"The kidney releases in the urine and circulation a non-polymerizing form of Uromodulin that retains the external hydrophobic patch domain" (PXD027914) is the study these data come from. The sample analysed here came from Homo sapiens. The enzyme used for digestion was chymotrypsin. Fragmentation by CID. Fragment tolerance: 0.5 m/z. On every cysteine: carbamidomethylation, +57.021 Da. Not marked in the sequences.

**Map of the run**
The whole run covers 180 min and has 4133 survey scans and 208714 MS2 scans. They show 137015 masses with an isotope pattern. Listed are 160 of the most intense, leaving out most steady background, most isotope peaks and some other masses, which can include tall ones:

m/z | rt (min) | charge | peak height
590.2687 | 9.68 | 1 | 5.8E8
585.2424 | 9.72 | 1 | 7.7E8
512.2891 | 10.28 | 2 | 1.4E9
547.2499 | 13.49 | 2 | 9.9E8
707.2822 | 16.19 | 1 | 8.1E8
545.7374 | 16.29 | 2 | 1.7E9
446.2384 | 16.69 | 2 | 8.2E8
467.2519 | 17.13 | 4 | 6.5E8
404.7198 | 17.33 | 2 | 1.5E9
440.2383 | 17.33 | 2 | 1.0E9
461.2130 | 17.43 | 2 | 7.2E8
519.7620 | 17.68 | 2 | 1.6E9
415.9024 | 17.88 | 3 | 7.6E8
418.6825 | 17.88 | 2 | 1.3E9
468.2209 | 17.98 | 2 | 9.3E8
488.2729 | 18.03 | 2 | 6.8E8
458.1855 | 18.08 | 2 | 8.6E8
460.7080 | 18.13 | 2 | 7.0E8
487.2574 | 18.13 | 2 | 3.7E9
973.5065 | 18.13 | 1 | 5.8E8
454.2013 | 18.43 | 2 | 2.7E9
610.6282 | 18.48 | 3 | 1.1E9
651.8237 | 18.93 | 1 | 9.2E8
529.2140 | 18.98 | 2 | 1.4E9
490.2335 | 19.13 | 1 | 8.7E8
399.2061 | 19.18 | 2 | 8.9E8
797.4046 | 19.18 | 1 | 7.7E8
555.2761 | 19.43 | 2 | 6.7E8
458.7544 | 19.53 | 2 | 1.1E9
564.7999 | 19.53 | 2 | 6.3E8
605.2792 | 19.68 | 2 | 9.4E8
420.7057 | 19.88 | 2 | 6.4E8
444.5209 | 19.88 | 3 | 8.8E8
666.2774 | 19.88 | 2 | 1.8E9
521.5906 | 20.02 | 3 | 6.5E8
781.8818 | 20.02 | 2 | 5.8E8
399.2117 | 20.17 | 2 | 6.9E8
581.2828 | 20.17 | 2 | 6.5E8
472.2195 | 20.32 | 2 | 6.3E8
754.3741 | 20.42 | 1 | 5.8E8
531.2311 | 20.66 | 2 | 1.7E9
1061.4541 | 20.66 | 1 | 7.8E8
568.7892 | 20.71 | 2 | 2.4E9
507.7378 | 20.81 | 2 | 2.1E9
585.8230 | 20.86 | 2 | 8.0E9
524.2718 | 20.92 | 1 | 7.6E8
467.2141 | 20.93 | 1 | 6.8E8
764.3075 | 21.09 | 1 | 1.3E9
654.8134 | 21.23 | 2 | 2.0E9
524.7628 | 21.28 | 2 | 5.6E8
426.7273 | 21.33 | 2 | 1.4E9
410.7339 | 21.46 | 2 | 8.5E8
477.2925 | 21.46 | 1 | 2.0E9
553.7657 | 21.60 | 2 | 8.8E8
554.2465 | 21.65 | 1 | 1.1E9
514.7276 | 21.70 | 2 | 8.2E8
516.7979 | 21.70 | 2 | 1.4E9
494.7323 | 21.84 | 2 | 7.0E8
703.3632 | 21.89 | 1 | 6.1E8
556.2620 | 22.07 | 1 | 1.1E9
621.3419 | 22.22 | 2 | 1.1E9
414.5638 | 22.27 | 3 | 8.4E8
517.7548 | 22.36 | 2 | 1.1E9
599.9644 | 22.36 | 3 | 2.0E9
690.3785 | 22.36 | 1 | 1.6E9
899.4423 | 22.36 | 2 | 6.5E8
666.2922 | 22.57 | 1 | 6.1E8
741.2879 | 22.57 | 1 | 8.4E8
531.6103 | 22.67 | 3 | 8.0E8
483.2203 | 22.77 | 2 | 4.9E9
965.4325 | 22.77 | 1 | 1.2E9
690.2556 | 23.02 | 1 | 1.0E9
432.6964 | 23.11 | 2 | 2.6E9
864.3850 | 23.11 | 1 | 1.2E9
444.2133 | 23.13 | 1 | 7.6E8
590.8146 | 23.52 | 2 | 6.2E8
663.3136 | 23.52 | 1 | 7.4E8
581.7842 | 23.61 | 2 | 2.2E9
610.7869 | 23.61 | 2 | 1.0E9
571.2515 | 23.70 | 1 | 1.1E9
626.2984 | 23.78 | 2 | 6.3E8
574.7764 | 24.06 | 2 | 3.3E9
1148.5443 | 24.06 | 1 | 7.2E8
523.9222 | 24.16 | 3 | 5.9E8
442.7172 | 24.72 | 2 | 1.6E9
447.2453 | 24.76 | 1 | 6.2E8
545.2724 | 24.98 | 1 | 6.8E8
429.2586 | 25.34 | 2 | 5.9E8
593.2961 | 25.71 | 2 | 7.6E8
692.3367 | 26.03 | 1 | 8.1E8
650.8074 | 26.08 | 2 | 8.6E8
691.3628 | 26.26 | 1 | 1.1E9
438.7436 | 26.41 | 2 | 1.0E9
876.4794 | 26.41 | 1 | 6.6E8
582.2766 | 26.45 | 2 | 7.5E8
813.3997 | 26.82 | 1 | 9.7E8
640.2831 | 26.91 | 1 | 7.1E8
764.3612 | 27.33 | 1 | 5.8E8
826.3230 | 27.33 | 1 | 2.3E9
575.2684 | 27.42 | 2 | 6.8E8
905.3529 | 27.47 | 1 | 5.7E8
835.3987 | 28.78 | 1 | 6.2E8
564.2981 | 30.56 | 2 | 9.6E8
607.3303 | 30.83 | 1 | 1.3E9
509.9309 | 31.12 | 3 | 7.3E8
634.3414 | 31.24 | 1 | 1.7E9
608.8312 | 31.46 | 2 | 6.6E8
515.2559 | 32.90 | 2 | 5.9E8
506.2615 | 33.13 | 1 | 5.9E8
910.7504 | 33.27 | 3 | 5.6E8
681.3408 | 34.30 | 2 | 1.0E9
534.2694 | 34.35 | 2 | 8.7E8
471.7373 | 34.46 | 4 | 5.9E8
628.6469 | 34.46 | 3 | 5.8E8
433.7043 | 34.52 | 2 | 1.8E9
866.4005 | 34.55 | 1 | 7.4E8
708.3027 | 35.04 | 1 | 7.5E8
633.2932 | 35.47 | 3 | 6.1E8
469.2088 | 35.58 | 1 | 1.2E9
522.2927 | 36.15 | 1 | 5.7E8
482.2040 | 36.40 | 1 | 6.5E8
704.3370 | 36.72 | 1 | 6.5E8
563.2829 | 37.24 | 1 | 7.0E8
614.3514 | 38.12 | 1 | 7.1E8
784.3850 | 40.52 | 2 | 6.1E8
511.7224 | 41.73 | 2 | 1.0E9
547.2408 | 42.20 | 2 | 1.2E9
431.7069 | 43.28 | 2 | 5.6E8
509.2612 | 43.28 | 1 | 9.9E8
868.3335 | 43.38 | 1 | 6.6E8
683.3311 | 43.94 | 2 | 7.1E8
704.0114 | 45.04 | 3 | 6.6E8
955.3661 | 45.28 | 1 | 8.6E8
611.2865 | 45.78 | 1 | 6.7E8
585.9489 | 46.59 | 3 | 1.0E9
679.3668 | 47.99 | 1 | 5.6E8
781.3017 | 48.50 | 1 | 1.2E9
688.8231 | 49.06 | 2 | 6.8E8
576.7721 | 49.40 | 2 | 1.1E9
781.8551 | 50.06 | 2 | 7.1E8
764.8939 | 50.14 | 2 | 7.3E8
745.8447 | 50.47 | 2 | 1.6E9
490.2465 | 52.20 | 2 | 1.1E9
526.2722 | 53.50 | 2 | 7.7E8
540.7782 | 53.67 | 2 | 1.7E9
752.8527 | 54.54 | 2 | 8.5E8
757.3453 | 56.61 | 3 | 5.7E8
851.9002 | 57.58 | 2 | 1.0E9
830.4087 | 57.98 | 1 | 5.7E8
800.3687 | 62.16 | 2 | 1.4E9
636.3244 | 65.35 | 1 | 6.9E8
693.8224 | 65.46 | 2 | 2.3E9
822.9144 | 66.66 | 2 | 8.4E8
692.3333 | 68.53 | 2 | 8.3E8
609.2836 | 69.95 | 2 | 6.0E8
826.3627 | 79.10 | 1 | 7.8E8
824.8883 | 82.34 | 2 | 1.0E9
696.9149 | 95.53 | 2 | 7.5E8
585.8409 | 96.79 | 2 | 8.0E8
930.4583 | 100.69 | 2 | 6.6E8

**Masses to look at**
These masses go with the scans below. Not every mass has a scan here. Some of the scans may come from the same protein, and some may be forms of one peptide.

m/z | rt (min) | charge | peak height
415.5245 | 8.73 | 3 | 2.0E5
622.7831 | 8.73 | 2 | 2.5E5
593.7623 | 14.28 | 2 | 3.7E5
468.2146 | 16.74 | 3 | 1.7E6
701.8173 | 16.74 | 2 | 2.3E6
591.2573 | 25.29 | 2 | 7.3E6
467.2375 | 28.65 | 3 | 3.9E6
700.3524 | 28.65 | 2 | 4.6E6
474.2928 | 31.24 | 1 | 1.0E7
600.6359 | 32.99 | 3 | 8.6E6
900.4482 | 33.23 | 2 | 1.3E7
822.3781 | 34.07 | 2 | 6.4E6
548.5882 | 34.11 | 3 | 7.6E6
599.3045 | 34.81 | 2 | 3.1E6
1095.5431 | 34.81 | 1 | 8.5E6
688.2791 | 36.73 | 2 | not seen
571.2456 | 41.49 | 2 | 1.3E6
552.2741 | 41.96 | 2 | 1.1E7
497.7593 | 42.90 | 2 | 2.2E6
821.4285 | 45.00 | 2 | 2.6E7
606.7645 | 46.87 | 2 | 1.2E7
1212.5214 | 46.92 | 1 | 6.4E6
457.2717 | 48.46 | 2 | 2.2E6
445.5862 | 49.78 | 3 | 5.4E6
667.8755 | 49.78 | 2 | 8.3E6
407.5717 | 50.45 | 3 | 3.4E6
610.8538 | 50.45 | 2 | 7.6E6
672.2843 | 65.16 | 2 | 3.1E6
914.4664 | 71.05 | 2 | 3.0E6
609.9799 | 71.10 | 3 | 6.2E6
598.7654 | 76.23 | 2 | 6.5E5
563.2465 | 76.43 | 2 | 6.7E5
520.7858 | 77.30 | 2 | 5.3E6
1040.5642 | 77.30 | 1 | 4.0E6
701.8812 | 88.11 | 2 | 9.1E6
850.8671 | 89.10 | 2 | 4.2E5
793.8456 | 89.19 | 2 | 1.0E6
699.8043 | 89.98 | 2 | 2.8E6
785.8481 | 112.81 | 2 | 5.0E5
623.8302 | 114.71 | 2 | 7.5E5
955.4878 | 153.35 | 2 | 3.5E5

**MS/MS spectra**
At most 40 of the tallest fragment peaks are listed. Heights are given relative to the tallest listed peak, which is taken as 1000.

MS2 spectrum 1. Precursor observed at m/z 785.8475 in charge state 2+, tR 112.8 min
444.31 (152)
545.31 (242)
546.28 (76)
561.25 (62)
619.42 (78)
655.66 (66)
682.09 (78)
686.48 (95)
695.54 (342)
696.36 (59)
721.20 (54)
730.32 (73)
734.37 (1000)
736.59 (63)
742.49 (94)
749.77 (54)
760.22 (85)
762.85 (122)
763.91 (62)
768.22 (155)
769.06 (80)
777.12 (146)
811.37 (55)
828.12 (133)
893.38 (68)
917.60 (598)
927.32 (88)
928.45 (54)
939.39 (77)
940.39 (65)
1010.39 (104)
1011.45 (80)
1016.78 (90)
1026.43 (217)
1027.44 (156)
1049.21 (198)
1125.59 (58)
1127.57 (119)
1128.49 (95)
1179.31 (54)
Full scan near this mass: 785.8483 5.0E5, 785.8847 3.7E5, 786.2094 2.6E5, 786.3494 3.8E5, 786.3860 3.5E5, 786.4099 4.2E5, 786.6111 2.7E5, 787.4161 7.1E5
Proposed peptides:
  NLMAMAQETGDNLY - 90%
Fragment annotation: 561.25 is b5, 682.09 is y6, 760.22 is b7, 811.37 is y7, 939.39 is y8, 1010.39 is y9, 1011.45 is y9 isotope

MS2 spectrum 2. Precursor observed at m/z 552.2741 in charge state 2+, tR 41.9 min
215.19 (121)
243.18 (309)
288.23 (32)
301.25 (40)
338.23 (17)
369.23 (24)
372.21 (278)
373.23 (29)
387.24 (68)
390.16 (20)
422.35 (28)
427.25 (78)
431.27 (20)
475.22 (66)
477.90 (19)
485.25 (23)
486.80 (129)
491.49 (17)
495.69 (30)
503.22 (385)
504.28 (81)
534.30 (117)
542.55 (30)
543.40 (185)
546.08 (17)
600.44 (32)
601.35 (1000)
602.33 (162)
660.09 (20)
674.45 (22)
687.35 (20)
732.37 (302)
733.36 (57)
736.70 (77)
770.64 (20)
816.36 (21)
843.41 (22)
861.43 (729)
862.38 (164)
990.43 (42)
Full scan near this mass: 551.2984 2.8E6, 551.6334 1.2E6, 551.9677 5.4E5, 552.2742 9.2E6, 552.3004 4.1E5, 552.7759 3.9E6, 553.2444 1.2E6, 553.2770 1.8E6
Proposed peptides:
  IEEMPSERL - 99%
Fragment annotation: 215.19 is a2, 243.18 is b2, 288.23 is y2, 301.25 is y5^2, 372.21 is b3, 373.23 is b3 isotope, 422.35 is y7-H2O^2, 475.22 is a4, 485.25 is b4-H2O, 486.80 is b8^2 or y8-H2O^2, 495.69 is y8^2, 503.22 is b4, 504.28 is y4, 543.40 is parent-H2O^2, 601.35 is y5, 602.33 is y5 isotope, 687.35 is b6, 732.37 is y6, 733.36 is y6 isotope, 816.36 is b7, 843.41 is y7-H2O, 861.43 is y7, 862.38 is y7 isotope, 990.43 is y8

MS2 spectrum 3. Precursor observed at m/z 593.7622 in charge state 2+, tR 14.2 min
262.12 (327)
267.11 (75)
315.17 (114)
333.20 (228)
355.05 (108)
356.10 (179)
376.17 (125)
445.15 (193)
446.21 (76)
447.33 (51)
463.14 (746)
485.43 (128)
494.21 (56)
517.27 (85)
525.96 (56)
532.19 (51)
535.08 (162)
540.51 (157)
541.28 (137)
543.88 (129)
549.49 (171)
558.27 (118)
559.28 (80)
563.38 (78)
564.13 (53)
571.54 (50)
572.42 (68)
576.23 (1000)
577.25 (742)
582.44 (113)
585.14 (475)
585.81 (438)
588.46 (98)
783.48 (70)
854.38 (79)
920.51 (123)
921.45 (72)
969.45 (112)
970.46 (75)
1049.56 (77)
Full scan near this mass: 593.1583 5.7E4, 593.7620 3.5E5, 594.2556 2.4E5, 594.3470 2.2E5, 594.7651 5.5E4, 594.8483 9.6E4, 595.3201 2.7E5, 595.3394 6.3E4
Proposed peptides:
  HEGKAEMADQA - 99%
Fragment annotation: 262.12 is b5^2, 267.11 is b2, 315.17 is y3-H2O, 333.20 is y3, 485.43 is b9^2, 517.27 is y5-H2O, 535.08 is y5, 549.49 is b10^2, 585.14 is parent-H2O^2, 783.48 is b7, 854.38 is b8, 920.51 is y9, 921.45 is y9 isotope, 969.45 is b9, 970.46 is b9 isotope, 1049.56 is y10

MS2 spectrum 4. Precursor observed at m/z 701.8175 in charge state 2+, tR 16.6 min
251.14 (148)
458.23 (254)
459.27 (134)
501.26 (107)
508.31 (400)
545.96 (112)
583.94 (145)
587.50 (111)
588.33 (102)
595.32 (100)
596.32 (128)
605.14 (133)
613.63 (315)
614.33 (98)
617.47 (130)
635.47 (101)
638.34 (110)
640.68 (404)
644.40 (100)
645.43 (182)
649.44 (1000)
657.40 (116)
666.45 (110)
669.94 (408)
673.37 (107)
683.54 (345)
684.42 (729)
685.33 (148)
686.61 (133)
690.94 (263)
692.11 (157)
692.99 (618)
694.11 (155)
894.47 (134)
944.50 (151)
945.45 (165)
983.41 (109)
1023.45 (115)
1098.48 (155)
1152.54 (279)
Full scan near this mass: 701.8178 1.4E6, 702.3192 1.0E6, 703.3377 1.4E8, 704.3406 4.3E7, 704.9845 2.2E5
Proposed peptides:
  LHEGKAEM[+15.9949]ADQAS - 99%
Fragment annotation: 251.14 is b2, 613.63 is b11^2, 638.34 is y6, 645.43 is y12^2, 649.44 is b12^2, 692.99 is parent-H2O^2, 894.47 is b8-H2O, 983.41 is b9, 1023.45 is y10, 1098.48 is b10, 1152.54 is y11

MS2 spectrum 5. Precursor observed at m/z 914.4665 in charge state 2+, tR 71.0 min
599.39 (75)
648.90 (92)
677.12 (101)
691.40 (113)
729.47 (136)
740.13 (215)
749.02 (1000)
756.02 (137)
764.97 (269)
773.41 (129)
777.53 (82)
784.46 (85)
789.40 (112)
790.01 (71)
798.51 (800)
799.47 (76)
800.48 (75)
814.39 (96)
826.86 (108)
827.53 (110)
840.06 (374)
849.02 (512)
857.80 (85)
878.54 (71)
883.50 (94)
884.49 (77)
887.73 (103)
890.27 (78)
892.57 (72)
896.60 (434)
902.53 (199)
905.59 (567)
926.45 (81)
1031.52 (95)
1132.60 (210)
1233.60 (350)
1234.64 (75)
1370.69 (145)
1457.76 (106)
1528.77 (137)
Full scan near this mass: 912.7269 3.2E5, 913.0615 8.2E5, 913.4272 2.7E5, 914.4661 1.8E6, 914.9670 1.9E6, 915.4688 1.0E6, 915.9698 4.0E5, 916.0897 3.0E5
Proposed peptides:
  WIASHTTEERGLN[+0.9840]VTL - 98%
Fragment annotation: 599.39 is y6-H2O, 691.40 is b12^2, 729.47 is y13^2, 749.02 is b13^2, 756.02 is y14-H2O^2, 764.97 is y14^2, 773.41 is y7, 798.51 is b14^2, 840.06 is b15-H2O^2, 849.02 is b15^2, 902.53 is y8, 905.59 is parent-H2O^2, 926.45 is b8, 1031.52 is y9, 1132.60 is y10, 1233.60 is y11, 1234.64 is y11 isotope, 1370.69 is y12, 1457.76 is y13, 1528.77 is y14

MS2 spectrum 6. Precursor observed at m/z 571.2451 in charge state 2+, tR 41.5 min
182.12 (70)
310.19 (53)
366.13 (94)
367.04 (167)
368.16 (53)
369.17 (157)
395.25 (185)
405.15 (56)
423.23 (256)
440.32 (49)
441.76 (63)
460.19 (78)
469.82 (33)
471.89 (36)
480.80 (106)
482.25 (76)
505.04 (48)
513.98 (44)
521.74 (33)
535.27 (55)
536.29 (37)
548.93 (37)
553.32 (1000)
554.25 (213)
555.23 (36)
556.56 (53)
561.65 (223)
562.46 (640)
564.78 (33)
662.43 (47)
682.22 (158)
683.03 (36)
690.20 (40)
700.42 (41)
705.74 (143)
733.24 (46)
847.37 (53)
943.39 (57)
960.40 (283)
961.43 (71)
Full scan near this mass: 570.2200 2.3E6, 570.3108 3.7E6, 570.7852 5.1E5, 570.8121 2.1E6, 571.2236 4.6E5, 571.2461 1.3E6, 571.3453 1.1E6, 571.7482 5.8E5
Proposed peptides:
  MAQETGDNLY - 99%
Fragment annotation: 182.12 is y1, 460.19 is b4, 562.46 is parent-H2O^2, 682.22 is y6, 683.03 is y6 isotope, 733.24 is b7, 847.37 is b8, 943.39 is b9-NH3, 960.40 is b9, 961.43 is b9 isotope

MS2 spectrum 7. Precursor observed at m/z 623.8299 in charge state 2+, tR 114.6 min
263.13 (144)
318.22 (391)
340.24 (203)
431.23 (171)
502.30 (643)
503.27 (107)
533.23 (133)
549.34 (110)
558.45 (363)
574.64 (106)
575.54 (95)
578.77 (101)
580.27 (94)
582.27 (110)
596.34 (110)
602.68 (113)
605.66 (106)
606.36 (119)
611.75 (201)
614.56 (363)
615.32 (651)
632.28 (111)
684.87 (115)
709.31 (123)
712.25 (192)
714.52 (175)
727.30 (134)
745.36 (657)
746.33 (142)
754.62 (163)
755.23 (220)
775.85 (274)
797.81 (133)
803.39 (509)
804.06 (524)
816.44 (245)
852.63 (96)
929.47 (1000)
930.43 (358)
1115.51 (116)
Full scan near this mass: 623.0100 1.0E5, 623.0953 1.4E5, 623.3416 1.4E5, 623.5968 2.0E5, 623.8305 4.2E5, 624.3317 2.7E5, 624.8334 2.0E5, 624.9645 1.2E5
Proposed peptides:
  STQDTVIALDAL - 99%
Fragment annotation: 318.22 is y3, 431.23 is y4, 502.30 is y5, 503.27 is y5 isotope, 533.23 is b5, 614.56 is parent-H2O^2, 615.32 is y6, 632.28 is b6, 714.52 is y7, 727.30 is b7-H2O, 745.36 is b7, 746.33 is b7 isotope, 816.44 is b8, 929.47 is b9, 1115.51 is b11

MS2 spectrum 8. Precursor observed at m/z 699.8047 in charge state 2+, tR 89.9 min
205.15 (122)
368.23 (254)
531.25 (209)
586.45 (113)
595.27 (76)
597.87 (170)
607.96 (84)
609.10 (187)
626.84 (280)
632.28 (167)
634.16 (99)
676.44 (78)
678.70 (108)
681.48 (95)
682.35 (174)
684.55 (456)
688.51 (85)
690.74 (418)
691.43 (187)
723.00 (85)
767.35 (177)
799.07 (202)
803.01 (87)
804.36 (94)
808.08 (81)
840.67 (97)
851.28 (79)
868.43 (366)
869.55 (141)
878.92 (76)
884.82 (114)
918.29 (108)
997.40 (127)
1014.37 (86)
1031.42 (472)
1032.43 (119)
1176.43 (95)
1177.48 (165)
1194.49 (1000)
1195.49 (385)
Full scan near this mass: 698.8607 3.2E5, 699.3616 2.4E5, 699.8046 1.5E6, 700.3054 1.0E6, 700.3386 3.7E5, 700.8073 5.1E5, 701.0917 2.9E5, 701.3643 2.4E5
Proposed peptides:
  AMAQETGDNLYW - 99%
Fragment annotation: 205.15 is y1, 368.23 is y2, 531.25 is b5, 595.27 is y4, 632.28 is b6, 690.74 is parent-H2O^2, 767.35 is y6, 804.36 is b8, 851.28 is y7-NH3, 868.43 is y7, 869.55 is y7 isotope, 918.29 is b9, 997.40 is y8, 1014.37 is b10-NH3, 1031.42 is b10, 1032.43 is b10 isotope, 1176.43 is b11-H2O, 1177.48 is b11-NH3, 1194.49 is b11, 1195.49 is b11 isotope

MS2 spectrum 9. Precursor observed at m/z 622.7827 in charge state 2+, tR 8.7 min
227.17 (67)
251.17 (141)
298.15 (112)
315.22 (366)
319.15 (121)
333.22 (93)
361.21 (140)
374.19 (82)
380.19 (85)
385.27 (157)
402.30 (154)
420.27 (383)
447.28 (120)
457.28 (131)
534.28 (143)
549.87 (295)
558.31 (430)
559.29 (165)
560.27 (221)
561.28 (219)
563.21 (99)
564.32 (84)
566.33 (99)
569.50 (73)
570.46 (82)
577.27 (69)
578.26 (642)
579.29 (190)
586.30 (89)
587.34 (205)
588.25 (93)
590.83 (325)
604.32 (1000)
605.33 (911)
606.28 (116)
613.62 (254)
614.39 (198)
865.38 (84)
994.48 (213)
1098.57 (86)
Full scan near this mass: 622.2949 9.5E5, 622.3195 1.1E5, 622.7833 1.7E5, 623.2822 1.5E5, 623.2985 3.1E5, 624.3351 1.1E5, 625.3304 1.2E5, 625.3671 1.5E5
Compared with scan 4, the neutral mass is about 158.07 Da lighter. The peaks in common include scan 4's b2 and b10. Shifted by that mass, divided by the ion's charge: that scan's y10 to 865.38 (y8 here), y11 to 994.48 (y9 here), y12^2 to 566.33 (y10^2 here).
Proposed peptides:
  LHEGKAEM[+15.9949]ADQ - 99%
Fragment annotation: 251.17 is b2, 315.22 is y3-H2O, 333.22 is y3, 380.19 is b3, 549.87 is b10^2, 566.33 is y10^2, 613.62 is parent-H2O^2, 865.38 is y8, 994.48 is y9, 1098.57 is b10

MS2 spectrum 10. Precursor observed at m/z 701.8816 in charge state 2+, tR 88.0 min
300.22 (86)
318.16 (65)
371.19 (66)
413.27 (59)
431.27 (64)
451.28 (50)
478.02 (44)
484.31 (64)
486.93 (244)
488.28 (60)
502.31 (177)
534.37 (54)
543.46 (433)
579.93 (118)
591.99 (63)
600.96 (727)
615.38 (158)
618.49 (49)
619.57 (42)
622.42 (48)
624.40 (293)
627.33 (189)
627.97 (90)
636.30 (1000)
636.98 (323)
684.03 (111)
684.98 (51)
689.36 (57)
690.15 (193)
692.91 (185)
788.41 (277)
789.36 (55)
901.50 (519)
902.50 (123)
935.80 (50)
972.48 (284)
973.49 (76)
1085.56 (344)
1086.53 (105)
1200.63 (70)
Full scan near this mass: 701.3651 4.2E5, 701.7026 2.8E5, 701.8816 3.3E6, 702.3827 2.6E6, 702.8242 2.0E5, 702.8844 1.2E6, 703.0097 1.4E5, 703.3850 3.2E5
Compared with scan 7, the neutral mass is about 156.10 Da heavier. Recurring here: that scan's y3, y4, y5 and y6. Moved by the same mass: scan 7's b5 to 689.36 (b6 here), b6 to 788.41 (b7 here), b7 to 901.50 (b8 here), b8 to 972.48 (b9 here), b9 to 1085.56 (b10 here).
Proposed peptides:
  RSTQDTVIALDAL - 99%
Fragment annotation: 300.22 is y3-H2O, 318.16 is y3, 413.27 is y4-H2O, 431.27 is y4, 451.28 is b8^2, 484.31 is y5-H2O, 486.93 is b9^2, 502.31 is y5, 543.46 is b10^2, 600.96 is b11^2, 615.38 is y6, 636.30 is b12^2, 689.36 is b6, 692.91 is parent-H2O^2, 788.41 is b7, 789.36 is b7 isotope, 901.50 is b8, 902.50 is b8 isotope, 972.48 is b9, 973.49 is b9 isotope, 1085.56 is b10, 1086.53 is b10 isotope, 1200.63 is b11

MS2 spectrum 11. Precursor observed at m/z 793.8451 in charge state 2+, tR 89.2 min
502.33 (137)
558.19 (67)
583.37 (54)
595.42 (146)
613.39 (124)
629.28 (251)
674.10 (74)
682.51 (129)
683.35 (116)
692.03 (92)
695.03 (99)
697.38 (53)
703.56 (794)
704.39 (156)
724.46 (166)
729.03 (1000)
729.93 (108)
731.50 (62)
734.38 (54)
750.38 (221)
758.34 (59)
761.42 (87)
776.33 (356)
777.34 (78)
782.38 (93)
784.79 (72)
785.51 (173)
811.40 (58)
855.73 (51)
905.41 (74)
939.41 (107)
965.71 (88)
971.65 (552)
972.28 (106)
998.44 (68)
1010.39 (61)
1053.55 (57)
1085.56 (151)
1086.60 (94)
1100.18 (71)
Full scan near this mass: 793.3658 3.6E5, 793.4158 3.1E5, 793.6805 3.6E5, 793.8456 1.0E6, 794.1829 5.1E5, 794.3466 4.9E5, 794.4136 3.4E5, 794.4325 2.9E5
Against scan 1, the neutral mass is about 16.00 Da heavier. Recurring here: that scan's y6, y7, y8 and y9. Shifted by that mass: that scan's b7 to 776.33.
Proposed peptides:
  NLMAM[+15.9949]AQETGDNLY - 60%
  NLM[+15.9949]AMAQETGDNLY - 25%
Fragment annotation, taking the likeliest candidate: 682.51 is y6, 758.34 is b7-H2O, 776.33 is b7, 777.34 is b7 isotope, 784.79 is parent-H2O^2, 811.40 is y7, 905.41 is b8, 939.41 is y8, 1010.39 is y9

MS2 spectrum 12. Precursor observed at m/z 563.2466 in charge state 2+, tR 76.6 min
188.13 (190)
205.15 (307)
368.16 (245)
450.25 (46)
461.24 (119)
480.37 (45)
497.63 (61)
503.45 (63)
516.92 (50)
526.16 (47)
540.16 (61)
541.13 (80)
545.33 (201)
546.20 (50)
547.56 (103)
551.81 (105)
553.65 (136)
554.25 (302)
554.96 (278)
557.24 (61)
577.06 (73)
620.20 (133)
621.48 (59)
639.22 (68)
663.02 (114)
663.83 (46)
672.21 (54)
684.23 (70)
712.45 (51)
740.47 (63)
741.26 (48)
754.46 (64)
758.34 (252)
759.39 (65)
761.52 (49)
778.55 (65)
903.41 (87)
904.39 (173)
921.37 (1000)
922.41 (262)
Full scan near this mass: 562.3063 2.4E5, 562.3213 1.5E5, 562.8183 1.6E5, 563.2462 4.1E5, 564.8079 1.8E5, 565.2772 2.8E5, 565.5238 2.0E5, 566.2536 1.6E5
Compared with scan 8, this peptide measures about 273.12 Da lighter. The peaks in common include scan 8's y1 and y2. Moved by the same mass: that scan's b10 to 758.34 (b7 here), b11 to 921.37 (b8 here).
Proposed peptides:
  QETGDNLYW - 80%
Fragment annotation: 205.15 is y1, 368.16 is y2, 554.25 is parent-H2O^2, 740.47 is b7-H2O, 758.34 is b7, 759.39 is b7 isotope, 903.41 is b8-H2O, 904.39 is b8-NH3, 921.37 is b8, 922.41 is b8 isotope

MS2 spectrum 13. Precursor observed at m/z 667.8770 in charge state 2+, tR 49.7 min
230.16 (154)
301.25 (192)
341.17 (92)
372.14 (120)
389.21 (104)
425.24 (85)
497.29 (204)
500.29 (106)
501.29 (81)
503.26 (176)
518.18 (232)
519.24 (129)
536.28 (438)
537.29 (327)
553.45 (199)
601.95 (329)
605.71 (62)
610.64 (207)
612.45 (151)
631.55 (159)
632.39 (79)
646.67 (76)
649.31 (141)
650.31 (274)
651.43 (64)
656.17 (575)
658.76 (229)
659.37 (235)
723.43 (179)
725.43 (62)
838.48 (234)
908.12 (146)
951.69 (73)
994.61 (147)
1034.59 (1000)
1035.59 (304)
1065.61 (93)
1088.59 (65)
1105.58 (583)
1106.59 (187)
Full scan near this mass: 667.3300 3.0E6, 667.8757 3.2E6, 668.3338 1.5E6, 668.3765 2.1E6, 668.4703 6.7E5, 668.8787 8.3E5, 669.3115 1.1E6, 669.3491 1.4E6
Proposed peptides:
  TKAPVDLLGVAHN - 99%
Fragment annotation: 230.16 is b2, 301.25 is b3, 341.17 is y3, 497.29 is y5 or b5, 553.45 is y11^2, 601.95 is b12^2, 612.45 is b6, 658.76 is parent-H2O^2, 723.43 is y7, 725.43 is b7, 838.48 is y8 or b8, 994.61 is b10, 1034.59 is y10, 1035.59 is y10 isotope, 1065.61 is b11, 1088.59 is y11-NH3, 1105.58 is y11, 1106.59 is y11 isotope

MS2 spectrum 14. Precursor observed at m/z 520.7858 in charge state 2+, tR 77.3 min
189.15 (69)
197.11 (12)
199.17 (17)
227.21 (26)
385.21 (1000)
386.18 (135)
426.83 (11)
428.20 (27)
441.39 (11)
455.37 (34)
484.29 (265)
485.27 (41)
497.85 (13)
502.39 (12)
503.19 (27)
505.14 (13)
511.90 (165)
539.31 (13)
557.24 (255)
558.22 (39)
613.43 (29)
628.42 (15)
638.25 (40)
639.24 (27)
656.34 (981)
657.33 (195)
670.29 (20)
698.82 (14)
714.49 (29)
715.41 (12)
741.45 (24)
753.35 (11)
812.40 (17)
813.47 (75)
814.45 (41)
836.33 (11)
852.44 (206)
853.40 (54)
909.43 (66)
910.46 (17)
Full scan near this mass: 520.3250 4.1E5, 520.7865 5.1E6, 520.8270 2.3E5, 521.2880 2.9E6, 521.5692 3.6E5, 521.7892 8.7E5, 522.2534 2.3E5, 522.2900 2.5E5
Proposed peptides:
  EAVQEVPVGL - 99%
Fragment annotation: 189.15 is y2, 385.21 is y4, 386.18 is y4 isotope, 428.20 is b4, 484.29 is y5, 485.27 is y5 isotope, 511.90 is parent-H2O^2, 557.24 is b5, 558.22 is b5 isotope, 613.43 is y6, 638.25 is b6-H2O, 656.34 is b6, 657.33 is b6 isotope, 741.45 is y7, 753.35 is b7, 852.44 is b8, 853.40 is b8 isotope, 909.43 is b9, 910.46 is b9 isotope

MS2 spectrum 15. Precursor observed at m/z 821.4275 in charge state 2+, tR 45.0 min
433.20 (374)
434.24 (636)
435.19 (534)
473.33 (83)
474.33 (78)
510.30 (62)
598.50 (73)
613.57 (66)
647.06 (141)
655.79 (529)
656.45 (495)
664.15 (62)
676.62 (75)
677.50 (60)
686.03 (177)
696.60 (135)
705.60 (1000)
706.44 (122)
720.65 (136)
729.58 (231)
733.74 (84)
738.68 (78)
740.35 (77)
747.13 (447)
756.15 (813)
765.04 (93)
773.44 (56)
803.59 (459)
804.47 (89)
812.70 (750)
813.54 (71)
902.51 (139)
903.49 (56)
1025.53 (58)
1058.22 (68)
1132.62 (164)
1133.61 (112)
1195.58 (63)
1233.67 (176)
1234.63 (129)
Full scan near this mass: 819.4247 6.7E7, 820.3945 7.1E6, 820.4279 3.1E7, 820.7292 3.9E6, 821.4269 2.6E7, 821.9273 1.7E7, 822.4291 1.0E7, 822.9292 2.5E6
Against scan 5, this peptide measures about 186.08 Da lighter. Shared peaks include scan 5's y7, y8, y10, y11, y13^2 and y14^2. Shifted by that mass, divided by the ion's charge: that scan's b8 to 740.35 (b7 here), b12^2 to 598.50 (b11^2 here), b13^2 to 655.79 (b12^2 here), b14^2 to 705.60 (b13^2 here).
Proposed peptides:
  IASHTTEERGLN[+0.9840]VTL - 98%
Fragment annotation: 510.30 is b5, 598.50 is b11^2, 655.79 is b12^2, 686.03 is y12^2, 705.60 is b13^2, 720.65 is y13-H2O^2, 729.58 is y13^2, 740.35 is b7, 756.15 is b14^2 or y14-H2O^2, 765.04 is y14^2, 773.44 is y7, 812.70 is parent-H2O^2, 902.51 is y8, 903.49 is y8 isotope, 1025.53 is b9, 1132.62 is y10, 1133.61 is y10 isotope, 1195.58 is b11, 1233.67 is y11, 1234.63 is y11 isotope

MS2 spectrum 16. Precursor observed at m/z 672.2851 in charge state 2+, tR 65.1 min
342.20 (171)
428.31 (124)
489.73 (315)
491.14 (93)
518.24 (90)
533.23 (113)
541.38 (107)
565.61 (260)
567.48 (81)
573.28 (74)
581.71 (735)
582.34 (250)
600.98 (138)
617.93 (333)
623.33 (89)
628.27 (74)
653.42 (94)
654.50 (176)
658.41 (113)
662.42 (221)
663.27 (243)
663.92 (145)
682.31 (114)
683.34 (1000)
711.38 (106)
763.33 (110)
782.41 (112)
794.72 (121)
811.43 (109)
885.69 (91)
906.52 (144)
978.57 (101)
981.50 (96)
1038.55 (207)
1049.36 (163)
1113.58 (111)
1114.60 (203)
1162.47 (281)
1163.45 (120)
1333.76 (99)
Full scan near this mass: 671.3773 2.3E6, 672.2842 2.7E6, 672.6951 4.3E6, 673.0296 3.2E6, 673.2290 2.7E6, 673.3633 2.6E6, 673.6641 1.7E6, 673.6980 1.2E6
Against scan 6, this peptide measures about 202.08 Da heavier. Recurring here: that scan's y6. Shifted by that mass: scan 6's b8 to 1049.36 (b10 here), b9 to 1162.47 (b11 here).
Proposed peptides:
  MAMAQETGDNLY - 90%
Fragment annotation: 533.23 is b5, 663.27 is parent-H2O^2, 682.31 is y6, 763.33 is b7, 811.43 is y7, 1049.36 is b10, 1162.47 is b11, 1163.45 is b11 isotope

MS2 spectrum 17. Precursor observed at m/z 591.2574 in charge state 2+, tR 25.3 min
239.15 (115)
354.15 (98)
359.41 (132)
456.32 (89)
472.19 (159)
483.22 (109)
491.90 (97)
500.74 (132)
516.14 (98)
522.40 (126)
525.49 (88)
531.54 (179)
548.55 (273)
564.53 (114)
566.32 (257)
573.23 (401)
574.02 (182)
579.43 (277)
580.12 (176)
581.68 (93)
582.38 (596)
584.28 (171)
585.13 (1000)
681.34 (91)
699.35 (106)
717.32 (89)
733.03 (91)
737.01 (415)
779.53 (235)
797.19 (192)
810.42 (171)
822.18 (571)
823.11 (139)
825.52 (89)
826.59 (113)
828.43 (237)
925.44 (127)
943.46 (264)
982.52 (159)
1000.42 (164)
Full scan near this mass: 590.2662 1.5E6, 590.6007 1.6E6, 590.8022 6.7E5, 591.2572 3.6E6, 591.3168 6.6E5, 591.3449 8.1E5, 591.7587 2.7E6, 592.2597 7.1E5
Proposed peptides:
  ERGLQDEDGY - 99%
Fragment annotation: 239.15 is y2, 354.15 is y3, 456.32 is b4, 483.22 is y4, 566.32 is b5-H2O, 580.12 is y5-H2O, 582.38 is parent-H2O^2, 584.28 is b5, 681.34 is b6-H2O, 699.35 is b6, 810.42 is b7-H2O, 828.43 is b7, 925.44 is b8-H2O, 943.46 is b8, 982.52 is b9-H2O, 1000.42 is b9

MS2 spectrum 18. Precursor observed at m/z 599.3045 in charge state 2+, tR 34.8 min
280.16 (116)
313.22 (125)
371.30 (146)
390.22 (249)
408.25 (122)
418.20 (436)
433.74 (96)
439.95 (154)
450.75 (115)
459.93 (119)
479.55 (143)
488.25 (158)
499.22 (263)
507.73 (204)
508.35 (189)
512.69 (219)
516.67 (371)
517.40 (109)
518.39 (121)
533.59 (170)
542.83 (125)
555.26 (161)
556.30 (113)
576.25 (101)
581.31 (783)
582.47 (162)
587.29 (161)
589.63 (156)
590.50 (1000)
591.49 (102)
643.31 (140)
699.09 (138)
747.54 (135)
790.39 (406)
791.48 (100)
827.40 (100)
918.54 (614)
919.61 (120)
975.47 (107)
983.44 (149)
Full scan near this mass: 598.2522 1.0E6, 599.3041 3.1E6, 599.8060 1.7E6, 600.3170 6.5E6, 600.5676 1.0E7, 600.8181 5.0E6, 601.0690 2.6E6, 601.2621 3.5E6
Proposed peptides:
  LTRQGSFQGGF - 99%
Fragment annotation: 280.16 is y3, 371.30 is b3, 390.22 is y4-H2O, 408.25 is y4, 488.25 is b9^2, 499.22 is b4, 516.67 is b10^2, 542.83 is y10^2, 555.26 is y5, 590.50 is parent-H2O^2, 643.31 is b6, 790.39 is b7, 791.48 is b7 isotope, 827.40 is y8, 918.54 is b8, 919.61 is b8 isotope, 975.47 is b9, 983.44 is y9

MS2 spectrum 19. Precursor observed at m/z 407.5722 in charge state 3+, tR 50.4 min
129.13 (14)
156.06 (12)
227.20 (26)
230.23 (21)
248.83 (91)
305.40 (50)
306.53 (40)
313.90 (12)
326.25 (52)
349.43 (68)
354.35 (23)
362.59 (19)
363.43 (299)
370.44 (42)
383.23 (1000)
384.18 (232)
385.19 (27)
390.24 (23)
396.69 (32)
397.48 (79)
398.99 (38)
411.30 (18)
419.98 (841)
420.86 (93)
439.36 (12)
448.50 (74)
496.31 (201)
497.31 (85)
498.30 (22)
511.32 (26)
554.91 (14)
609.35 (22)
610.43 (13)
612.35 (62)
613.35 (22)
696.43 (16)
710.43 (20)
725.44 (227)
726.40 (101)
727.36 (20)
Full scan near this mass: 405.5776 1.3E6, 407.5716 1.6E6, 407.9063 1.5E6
Compared with scan 13, the neutral mass is about 114.04 Da lighter. Recurring here: that scan's b2, b6 and b7. Moved by the same mass: scan 13's y3 to 227.20 (y2 here), y7 to 609.35 (y6 here).
Proposed peptides:
  TKAPVDLLGVAH - 99%
Fragment annotation: 156.06 is y1, 227.20 is y2, 230.23 is b2, 248.83 is y5^2, 305.40 is y6^2, 326.25 is y3, 363.43 is b7^2, 383.23 is y4, 384.18 is y4 isotope, 419.98 is b8^2, 448.50 is b9^2, 496.31 is y5, 609.35 is y6, 612.35 is b6, 613.35 is b6 isotope, 725.44 is b7, 726.40 is b7 isotope

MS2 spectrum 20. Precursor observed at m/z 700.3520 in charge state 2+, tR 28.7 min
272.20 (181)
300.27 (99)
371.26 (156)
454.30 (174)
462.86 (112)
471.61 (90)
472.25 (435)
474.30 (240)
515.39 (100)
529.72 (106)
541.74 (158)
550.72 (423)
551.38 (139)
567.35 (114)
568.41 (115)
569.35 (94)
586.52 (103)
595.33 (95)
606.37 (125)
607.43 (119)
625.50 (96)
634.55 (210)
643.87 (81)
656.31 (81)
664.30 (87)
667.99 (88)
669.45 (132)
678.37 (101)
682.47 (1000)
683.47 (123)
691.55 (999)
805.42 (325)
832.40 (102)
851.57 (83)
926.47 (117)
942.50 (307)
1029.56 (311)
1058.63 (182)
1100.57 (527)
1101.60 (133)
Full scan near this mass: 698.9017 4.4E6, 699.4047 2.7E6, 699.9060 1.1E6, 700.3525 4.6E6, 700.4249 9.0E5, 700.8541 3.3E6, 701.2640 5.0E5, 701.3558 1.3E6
Against scan 5, this peptide measures about 428.23 Da lighter. The peaks in common include scan 5's b8. Shifted by that mass, divided by the ion's charge: that scan's y8 to 474.30 (y4 here), y11 to 805.42 (y7 here), y12 to 942.50 (y8 here), y13 to 1029.56 (y9 here), y13^2 to 515.39 (y9^2 here).
Proposed peptides:
  WIASHTTEERGL - 99%
Fragment annotation: 272.20 is a2, 300.27 is b2, 371.26 is b3, 474.30 is y4, 515.39 is y9^2, 550.72 is y10^2, 567.35 is a5, 595.33 is b5, 606.37 is b10^2, 678.37 is b6-H2O, 691.55 is parent-H2O^2, 805.42 is y7, 926.47 is b8, 942.50 is y8, 1029.56 is y9, 1100.57 is y10, 1101.60 is y10 isotope

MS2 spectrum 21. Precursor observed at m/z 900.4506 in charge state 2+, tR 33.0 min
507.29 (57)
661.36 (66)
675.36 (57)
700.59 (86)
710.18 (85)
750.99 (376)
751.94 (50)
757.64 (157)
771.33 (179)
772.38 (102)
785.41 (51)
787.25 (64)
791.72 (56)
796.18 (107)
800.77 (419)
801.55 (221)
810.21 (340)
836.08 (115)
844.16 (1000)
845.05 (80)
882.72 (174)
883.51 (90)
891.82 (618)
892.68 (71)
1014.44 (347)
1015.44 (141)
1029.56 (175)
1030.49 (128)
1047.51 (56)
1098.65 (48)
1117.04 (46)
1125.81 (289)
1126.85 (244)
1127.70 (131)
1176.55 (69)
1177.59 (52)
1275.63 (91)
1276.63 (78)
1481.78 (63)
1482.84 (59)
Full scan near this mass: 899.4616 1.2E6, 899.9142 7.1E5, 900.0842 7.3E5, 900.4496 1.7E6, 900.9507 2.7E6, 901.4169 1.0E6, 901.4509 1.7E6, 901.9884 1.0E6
Proposed peptides:
  EAPKVVEEQESRVHY - 99%
Fragment annotation: 507.29 is b5-H2O, 661.36 is y5, 800.77 is y13^2, 810.21 is b14^2, 836.08 is y14^2, 891.82 is parent-H2O^2, 1029.56 is y8-H2O, 1030.49 is y8-H2O isotope, 1047.51 is y8, 1176.55 is y9, 1177.59 is y9 isotope, 1275.63 is y10, 1276.63 is y10 isotope, 1481.78 is b13, 1482.84 is b13 isotope

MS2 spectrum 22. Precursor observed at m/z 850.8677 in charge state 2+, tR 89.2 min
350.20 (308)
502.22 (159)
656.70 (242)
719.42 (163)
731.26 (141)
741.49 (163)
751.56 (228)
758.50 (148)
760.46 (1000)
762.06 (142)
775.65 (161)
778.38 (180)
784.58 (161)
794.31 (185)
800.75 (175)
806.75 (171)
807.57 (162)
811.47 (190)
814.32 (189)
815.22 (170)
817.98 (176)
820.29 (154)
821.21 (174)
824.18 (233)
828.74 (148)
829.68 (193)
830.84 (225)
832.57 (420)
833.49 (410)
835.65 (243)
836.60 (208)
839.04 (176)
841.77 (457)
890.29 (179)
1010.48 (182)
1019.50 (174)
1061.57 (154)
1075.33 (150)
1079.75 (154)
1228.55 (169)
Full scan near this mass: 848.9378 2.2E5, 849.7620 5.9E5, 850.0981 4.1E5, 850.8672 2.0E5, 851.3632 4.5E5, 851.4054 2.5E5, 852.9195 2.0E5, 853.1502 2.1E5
Against scan 1, the neutral mass is about 130.04 Da heavier. Shared peaks include that scan's y7 and y9. Moved by the same mass: that scan's b7 to 890.29 (b8 here).
Proposed peptides:
  NNLMAM[+15.9949]AQETGDNLY - 75%
  NNLM[+15.9949]AMAQETGDNLY - 10%
Fragment annotation, taking the likeliest candidate: 794.31 is y7-NH3, 811.47 is y7, 841.77 is parent-H2O^2, 890.29 is b8, 1010.48 is y9, 1019.50 is b9, 1228.55 is y11

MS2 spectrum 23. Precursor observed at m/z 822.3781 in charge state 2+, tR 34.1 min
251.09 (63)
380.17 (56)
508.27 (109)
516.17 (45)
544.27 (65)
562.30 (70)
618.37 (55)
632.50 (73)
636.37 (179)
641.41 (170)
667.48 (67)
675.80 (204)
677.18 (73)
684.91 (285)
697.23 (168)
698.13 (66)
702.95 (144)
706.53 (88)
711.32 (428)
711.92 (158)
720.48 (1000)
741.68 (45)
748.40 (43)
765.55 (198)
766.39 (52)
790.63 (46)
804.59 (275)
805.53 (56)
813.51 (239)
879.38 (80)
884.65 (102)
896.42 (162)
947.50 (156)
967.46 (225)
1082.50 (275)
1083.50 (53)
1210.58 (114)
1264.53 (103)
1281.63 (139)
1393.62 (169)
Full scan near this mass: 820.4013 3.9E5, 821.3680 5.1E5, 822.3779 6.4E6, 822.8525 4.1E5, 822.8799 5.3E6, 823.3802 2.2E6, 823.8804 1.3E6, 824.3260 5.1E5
Compared with scan 4, this peptide measures about 241.12 Da heavier. Shared peaks include scan 4's b2. Moved by the same mass: that scan's y6 to 879.38 (y8 here), y10 to 1264.53 (y12 here), y11 to 1393.62 (y13 here).
Proposed peptides:
  LHEGKAEMADQASAW - 99%
Fragment annotation: 251.09 is b2, 380.17 is b3, 544.27 is y5-H2O, 562.30 is y5, 618.37 is b6-H2O, 636.37 is b6, 641.41 is b12^2, 677.18 is y6, 684.91 is b13^2, 697.23 is y13^2, 711.32 is b14-H2O^2, 720.48 is b14^2, 765.55 is b7, 766.39 is b7 isotope, 813.51 is parent-H2O^2, 879.38 is y8, 896.42 is b8, 967.46 is b9, 1082.50 is b10, 1083.50 is b10 isotope, 1210.58 is b11, 1264.53 is y12, 1281.63 is b12, 1393.62 is y13

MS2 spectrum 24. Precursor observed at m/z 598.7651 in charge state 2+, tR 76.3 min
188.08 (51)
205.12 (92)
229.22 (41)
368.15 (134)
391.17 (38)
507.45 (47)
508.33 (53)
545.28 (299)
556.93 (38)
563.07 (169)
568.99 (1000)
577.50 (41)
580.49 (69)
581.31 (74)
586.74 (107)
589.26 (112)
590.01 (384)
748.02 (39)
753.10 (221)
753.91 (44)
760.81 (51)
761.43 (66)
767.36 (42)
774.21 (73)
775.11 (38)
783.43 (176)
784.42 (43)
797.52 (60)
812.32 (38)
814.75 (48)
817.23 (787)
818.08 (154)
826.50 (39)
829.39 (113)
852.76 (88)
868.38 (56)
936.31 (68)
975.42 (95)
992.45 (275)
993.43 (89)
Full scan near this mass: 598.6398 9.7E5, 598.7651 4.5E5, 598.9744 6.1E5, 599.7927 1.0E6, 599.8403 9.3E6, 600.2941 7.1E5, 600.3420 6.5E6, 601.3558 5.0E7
Against scan 8, this peptide measures about 202.08 Da lighter. Recurring here: that scan's y1, y2, y6 and y7. Moved by the same mass: scan 8's b10 to 829.39 (b8 here), b11 to 992.45 (b9 here).
Proposed peptides:
  AQETGDNLYW - 90%
Fragment annotation: 188.08 is y1-NH3, 205.12 is y1, 368.15 is y2, 590.01 is parent-H2O^2, 767.36 is y6, 812.32 is b8-NH3, 829.39 is b8, 868.38 is y7, 975.42 is b9-NH3, 992.45 is b9, 993.43 is b9 isotope

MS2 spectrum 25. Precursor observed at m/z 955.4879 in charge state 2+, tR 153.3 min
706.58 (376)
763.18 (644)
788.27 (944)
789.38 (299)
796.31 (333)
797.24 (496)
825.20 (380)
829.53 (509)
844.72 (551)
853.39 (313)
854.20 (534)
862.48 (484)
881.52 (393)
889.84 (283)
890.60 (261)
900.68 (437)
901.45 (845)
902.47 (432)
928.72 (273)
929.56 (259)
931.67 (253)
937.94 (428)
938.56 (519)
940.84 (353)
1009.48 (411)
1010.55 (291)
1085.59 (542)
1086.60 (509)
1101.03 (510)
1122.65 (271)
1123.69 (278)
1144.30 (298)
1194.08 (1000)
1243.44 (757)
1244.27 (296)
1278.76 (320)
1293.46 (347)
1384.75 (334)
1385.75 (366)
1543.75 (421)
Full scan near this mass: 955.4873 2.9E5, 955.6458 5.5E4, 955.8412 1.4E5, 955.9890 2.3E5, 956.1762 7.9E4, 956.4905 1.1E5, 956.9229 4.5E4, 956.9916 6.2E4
Relative to scan 10, the neutral mass is about 507.21 Da heavier. Recurring here: that scan's b7, b8 and b10. Moved by the same mass: scan 10's y3 to 825.20 (y7 here), y4 to 938.56 (y8 here), y5 to 1009.48 (y9 here), y6 to 1122.65 (y10 here).
Proposed peptides:
  RSTQDTVIALDALSAYW - 90%
Fragment annotation: 788.27 is b7, 789.38 is b7 isotope, 825.20 is y7, 901.45 is b8, 902.47 is b8 isotope, 938.56 is y8, 1009.48 is y9, 1010.55 is y9 isotope, 1085.59 is b10, 1122.65 is y10, 1384.75 is b13

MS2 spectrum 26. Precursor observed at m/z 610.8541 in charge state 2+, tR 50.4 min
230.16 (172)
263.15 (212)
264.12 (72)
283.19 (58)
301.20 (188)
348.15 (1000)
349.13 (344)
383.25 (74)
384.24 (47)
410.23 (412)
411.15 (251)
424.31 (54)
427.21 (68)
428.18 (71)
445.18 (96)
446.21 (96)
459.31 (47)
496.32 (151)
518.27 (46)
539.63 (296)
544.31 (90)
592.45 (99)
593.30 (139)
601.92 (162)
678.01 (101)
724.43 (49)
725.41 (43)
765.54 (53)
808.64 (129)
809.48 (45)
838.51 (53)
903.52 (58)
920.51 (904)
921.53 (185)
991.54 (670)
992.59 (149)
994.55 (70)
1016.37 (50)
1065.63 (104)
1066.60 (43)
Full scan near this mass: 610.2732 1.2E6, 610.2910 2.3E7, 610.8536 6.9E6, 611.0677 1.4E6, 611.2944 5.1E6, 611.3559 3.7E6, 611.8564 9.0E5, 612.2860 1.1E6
Same neutral mass as scan 19, in a different charge state and at about the same time. Recurring here: that scan's b2, b7, y4 and y5.
Proposed peptides:
  TKAPVDLLGVAH - 99%
Fragment annotation: 230.16 is b2, 283.19 is b3-H2O, 301.20 is b3, 383.25 is y4, 496.32 is y5, 601.92 is parent-H2O^2, 724.43 is y7, 725.41 is b7, 838.51 is b8, 920.51 is y9, 921.53 is y9 isotope, 991.54 is y10, 992.59 is y10 isotope, 994.55 is b10, 1065.63 is b11, 1066.60 is b11 isotope

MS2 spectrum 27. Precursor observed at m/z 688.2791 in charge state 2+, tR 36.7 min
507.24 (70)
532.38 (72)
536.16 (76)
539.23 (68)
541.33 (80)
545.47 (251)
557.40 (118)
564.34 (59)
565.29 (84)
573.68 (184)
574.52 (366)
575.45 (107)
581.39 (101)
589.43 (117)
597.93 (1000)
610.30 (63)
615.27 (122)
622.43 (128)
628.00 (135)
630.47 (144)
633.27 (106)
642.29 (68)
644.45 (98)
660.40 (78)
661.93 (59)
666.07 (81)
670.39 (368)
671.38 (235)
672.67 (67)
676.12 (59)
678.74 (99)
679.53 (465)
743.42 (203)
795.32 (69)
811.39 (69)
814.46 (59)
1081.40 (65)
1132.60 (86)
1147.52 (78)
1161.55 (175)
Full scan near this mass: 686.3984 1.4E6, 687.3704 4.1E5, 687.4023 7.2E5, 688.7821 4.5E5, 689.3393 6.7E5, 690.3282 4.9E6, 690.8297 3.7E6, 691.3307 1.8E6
Relative to scan 16, this peptide measures about 31.99 Da heavier. Recurring here: that scan's y7. Moved by the same mass: scan 16's b5 to 565.29, b7 to 795.32, b10 to 1081.40.
Proposed peptides:
  M[+15.9949]AM[+15.9949]AQETGDNLY - 90%
Fragment annotation: 507.24 is y4-NH3, 564.34 is y5-NH3, 565.29 is b5, 581.39 is y5, 676.12 is b6-H2O, 679.53 is parent-H2O^2, 795.32 is b7, 811.39 is y7, 1081.40 is b10

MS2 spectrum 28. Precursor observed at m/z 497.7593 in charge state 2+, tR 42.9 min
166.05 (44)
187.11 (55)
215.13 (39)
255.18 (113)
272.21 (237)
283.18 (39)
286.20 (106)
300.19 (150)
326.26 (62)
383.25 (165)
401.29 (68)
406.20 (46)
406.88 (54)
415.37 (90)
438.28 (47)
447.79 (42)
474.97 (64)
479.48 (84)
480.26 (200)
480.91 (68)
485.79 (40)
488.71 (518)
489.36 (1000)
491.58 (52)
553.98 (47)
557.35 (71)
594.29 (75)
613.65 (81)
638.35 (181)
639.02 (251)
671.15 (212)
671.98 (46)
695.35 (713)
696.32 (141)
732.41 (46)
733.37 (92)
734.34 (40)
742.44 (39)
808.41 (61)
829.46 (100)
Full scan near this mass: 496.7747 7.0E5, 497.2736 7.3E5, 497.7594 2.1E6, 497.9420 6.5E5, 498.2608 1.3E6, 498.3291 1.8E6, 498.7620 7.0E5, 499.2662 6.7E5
Proposed peptides:
  WLTRQGSF - 99%
Fragment annotation: 166.05 is y1, 272.21 is a2, 283.18 is b2-NH3, 300.19 is b2, 383.25 is b3-H2O, 401.29 is b3, 415.37 is b7^2, 438.28 is y4, 488.71 is parent-H2O^2, 557.35 is b4, 594.29 is y5, 695.35 is y6, 696.32 is y6 isotope, 742.44 is b6, 808.41 is y7, 829.46 is b7

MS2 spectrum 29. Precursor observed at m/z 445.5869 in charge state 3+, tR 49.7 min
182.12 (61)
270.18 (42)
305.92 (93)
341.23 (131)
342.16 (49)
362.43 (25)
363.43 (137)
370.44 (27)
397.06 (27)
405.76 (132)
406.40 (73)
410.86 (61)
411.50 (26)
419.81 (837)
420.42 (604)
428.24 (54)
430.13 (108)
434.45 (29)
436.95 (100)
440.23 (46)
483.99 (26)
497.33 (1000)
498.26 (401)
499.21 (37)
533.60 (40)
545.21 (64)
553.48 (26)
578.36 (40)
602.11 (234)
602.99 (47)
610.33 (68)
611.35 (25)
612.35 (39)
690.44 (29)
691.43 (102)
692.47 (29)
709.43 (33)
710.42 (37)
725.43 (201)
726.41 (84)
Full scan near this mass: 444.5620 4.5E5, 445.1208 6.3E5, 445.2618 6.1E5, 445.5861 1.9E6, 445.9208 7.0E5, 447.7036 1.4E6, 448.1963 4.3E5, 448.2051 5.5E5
The same neutral mass as scan 13, at another charge and at about the same time. Recurring here: that scan's b6, b7, b12^2, y3 and y11^2.
Proposed peptides:
  TKAPVDLLGVAHN - 99%
Fragment annotation: 270.18 is y2, 305.92 is y6^2, 341.23 is y3, 362.43 is y7^2, 363.43 is b7^2, 419.81 is y8^2 or b8^2, 440.23 is y4, 497.33 is b5 or y5, 553.48 is y11^2, 602.11 is b12^2, 610.33 is y6, 611.35 is y6 isotope, 612.35 is b6, 725.43 is b7, 726.41 is b7 isotope

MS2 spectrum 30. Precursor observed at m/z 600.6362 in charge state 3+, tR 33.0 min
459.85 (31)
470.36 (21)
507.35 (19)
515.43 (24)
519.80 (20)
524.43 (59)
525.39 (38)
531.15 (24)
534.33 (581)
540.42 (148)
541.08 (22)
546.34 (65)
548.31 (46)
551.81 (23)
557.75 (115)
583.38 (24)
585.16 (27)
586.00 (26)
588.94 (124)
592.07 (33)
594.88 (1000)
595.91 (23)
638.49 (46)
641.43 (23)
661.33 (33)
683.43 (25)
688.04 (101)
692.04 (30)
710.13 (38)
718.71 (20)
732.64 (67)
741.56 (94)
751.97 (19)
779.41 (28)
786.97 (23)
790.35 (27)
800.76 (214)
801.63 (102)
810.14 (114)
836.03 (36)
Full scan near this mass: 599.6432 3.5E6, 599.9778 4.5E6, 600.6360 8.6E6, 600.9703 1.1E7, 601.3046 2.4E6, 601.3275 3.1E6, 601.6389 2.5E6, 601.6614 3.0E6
Proposed peptides:
  EAPKVVEEQESRVHY - 99%
Fragment annotation: 534.33 is y13^3, 540.42 is b14^3, 557.75 is y14^3, 588.94 is y9^2, 594.88 is parent-H2O^3, 661.33 is y5, 688.04 is y11^2, 741.56 is b13^2, 790.35 is y6, 800.76 is y13^2 or b14-H2O^2, 810.14 is b14^2

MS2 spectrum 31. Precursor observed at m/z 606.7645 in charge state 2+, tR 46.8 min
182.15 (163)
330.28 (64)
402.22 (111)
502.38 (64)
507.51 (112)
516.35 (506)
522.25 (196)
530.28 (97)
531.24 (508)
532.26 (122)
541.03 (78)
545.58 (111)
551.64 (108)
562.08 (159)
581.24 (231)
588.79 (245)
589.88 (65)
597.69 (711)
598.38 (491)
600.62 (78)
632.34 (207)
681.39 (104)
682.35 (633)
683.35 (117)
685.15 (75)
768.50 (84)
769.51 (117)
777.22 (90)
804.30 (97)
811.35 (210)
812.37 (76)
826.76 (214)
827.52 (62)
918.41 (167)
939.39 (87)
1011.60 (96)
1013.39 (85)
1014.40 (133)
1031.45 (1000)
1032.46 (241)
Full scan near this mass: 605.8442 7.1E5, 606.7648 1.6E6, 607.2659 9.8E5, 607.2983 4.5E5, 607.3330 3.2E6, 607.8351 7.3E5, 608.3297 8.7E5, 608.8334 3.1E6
Relative to scan 6, the neutral mass is about 71.04 Da heavier. Recurring here: that scan's y1 and y6. Moved by the same mass: scan 6's b4 to 531.24 (b5 here), b7 to 804.30 (b8 here), b8 to 918.41 (b9 here), b9 to 1031.45 (b10 here).
Proposed peptides:
  AMAQETGDNLY - 99%
Fragment annotation: 182.15 is y1, 402.22 is b4, 531.24 is b5, 532.26 is b5 isotope, 581.24 is y5, 597.69 is parent-H2O^2, 632.34 is b6, 682.35 is y6, 683.35 is y6 isotope, 804.30 is b8, 811.35 is y7, 812.37 is y7 isotope, 918.41 is b9, 939.39 is y8, 1013.39 is b10-H2O, 1014.40 is b10-NH3, 1031.45 is b10, 1032.46 is b10 isotope

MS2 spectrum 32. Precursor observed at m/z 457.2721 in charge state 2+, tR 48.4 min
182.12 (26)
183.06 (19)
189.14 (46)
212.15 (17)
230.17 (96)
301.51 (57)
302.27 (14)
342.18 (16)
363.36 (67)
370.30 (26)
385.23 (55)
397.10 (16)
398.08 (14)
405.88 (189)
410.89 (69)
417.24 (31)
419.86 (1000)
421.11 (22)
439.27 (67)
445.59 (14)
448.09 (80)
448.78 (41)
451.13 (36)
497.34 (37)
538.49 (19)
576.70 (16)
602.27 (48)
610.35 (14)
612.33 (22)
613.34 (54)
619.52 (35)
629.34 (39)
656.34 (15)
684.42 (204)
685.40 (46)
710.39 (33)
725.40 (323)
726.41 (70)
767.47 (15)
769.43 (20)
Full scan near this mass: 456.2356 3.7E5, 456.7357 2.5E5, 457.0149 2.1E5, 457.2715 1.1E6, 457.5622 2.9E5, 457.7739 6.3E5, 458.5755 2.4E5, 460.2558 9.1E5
Compared with scan 26, this peptide measures about 307.16 Da lighter. Shared peaks include scan 26's b2 and b7. Shifted by that mass: scan 26's y5 to 189.14 (y2 here), y7 to 417.24 (y4 here), y9 to 613.34 (y6 here), y10 to 684.42 (y7 here).
Proposed peptides:
  TKAPVDLLG - 99%
Fragment annotation: 189.14 is y2, 212.15 is b2-H2O, 230.17 is b2, 370.30 is a4, 417.24 is y4, 419.86 is b8^2, 448.09 is parent-H2O^2, 497.34 is b5, 612.33 is b6, 613.34 is y6, 684.42 is y7, 685.40 is y7 isotope, 725.40 is b7, 726.41 is b7 isotope

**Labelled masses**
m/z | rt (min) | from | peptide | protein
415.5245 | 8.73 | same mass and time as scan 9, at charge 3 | LHEGKAEM[+15.9949]ADQ | C4A (or a close relative)
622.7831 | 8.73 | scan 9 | LHEGKAEM[+15.9949]ADQ | C4A (or a close relative)
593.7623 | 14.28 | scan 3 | HEGKAEMADQA | C4A (or a close relative)
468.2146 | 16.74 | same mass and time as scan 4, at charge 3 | LHEGKAEM[+15.9949]ADQAS | C4A
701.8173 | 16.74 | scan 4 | LHEGKAEM[+15.9949]ADQAS | C4A
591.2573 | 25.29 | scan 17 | ERGLQDEDGY | C4A (or a close relative)
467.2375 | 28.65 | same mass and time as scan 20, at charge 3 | WIASHTTEERGL | C4A (or a close relative)
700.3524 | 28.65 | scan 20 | WIASHTTEERGL | C4A (or a close relative)
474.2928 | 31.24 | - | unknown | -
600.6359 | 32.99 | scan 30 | EAPKVVEEQESRVHY | C4A (or a close relative)
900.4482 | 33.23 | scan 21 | EAPKVVEEQESRVHY | C4A (or a close relative)
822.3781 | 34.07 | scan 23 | LHEGKAEMADQASAW | C4A
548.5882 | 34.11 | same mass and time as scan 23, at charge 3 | LHEGKAEMADQASAW | C4A
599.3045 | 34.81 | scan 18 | LTRQGSFQGGF | C4A (or a close relative)
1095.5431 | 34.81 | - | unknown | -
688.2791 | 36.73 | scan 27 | M[+15.9949]AM[+15.9949]AQETGDNLY | C4A (or a close relative)
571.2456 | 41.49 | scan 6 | MAQETGDNLY | C4A (or a close relative)
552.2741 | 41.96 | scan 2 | IEEMPSERL | C4A (or a close relative)
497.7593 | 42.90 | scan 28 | WLTRQGSF | C4A (or a close relative)
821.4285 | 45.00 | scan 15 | IASHTTEERGLN[+0.9840]VTL | C4A (or a close relative)
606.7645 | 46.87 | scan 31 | AMAQETGDNLY | C4A (or a close relative)
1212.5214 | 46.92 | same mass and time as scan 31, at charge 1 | AMAQETGDNLY | C4A (or a close relative)
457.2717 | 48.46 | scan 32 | TKAPVDLLG | C4A
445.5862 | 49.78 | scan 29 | TKAPVDLLGVAHN | C4A
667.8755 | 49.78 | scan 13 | TKAPVDLLGVAHN | C4A
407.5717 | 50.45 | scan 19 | TKAPVDLLGVAH | C4A
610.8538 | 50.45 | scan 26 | TKAPVDLLGVAH | C4A
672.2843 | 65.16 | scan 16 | MAMAQETGDNLY | C4A (or a close relative)
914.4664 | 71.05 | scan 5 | WIASHTTEERGLN[+0.9840]VTL | C4A (or a close relative)
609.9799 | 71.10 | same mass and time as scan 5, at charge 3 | WIASHTTEERGLN[+0.9840]VTL | C4A (or a close relative)
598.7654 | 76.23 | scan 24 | AQETGDNLYW | C4A (or a close relative)
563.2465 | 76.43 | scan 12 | QETGDNLYW (uncertain) | C4A (or a close relative), if the peptide is right
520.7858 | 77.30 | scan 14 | EAVQEVPVGL | C4A (or a close relative)
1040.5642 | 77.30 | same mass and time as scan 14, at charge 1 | EAVQEVPVGL | C4A (or a close relative)
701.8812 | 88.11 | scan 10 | RSTQDTVIALDAL | C4A (or a close relative)
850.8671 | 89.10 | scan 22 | NNLMAM[+15.9949]AQETGDNLY (site uncertain) | C4A (or a close relative)
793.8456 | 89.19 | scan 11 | NLMAM[+15.9949]AQETGDNLY (site uncertain) | C4A (or a close relative)
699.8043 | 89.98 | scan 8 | AMAQETGDNLYW | C4A (or a close relative)
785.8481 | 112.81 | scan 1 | NLMAMAQETGDNLY | C4A (or a close relative)
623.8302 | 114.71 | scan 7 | STQDTVIALDAL | C4A (or a close relative)
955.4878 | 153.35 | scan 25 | RSTQDTVIALDALSAYW | C4A (or a close relative)

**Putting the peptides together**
- Scans 1, 2, 3, 4, 5, 6, 7, 8, 9, 10, 11, 13, 14, 15, 16, 17, 18, 19, 20, 21, 22, 23, 24, 25, 26, 27, 28, 29, 30, 31 and 32: 26 peptides of Complement C4-A (C4A, P0C0L4). These scans cover residues 1203-1230, 1274-1331, 1454-1468, 1539-1548, 1603-1612 and 1709-1717 of its 1744 residues. 21 of the peptides could also come from a close relative. Scan 12 may belong here too.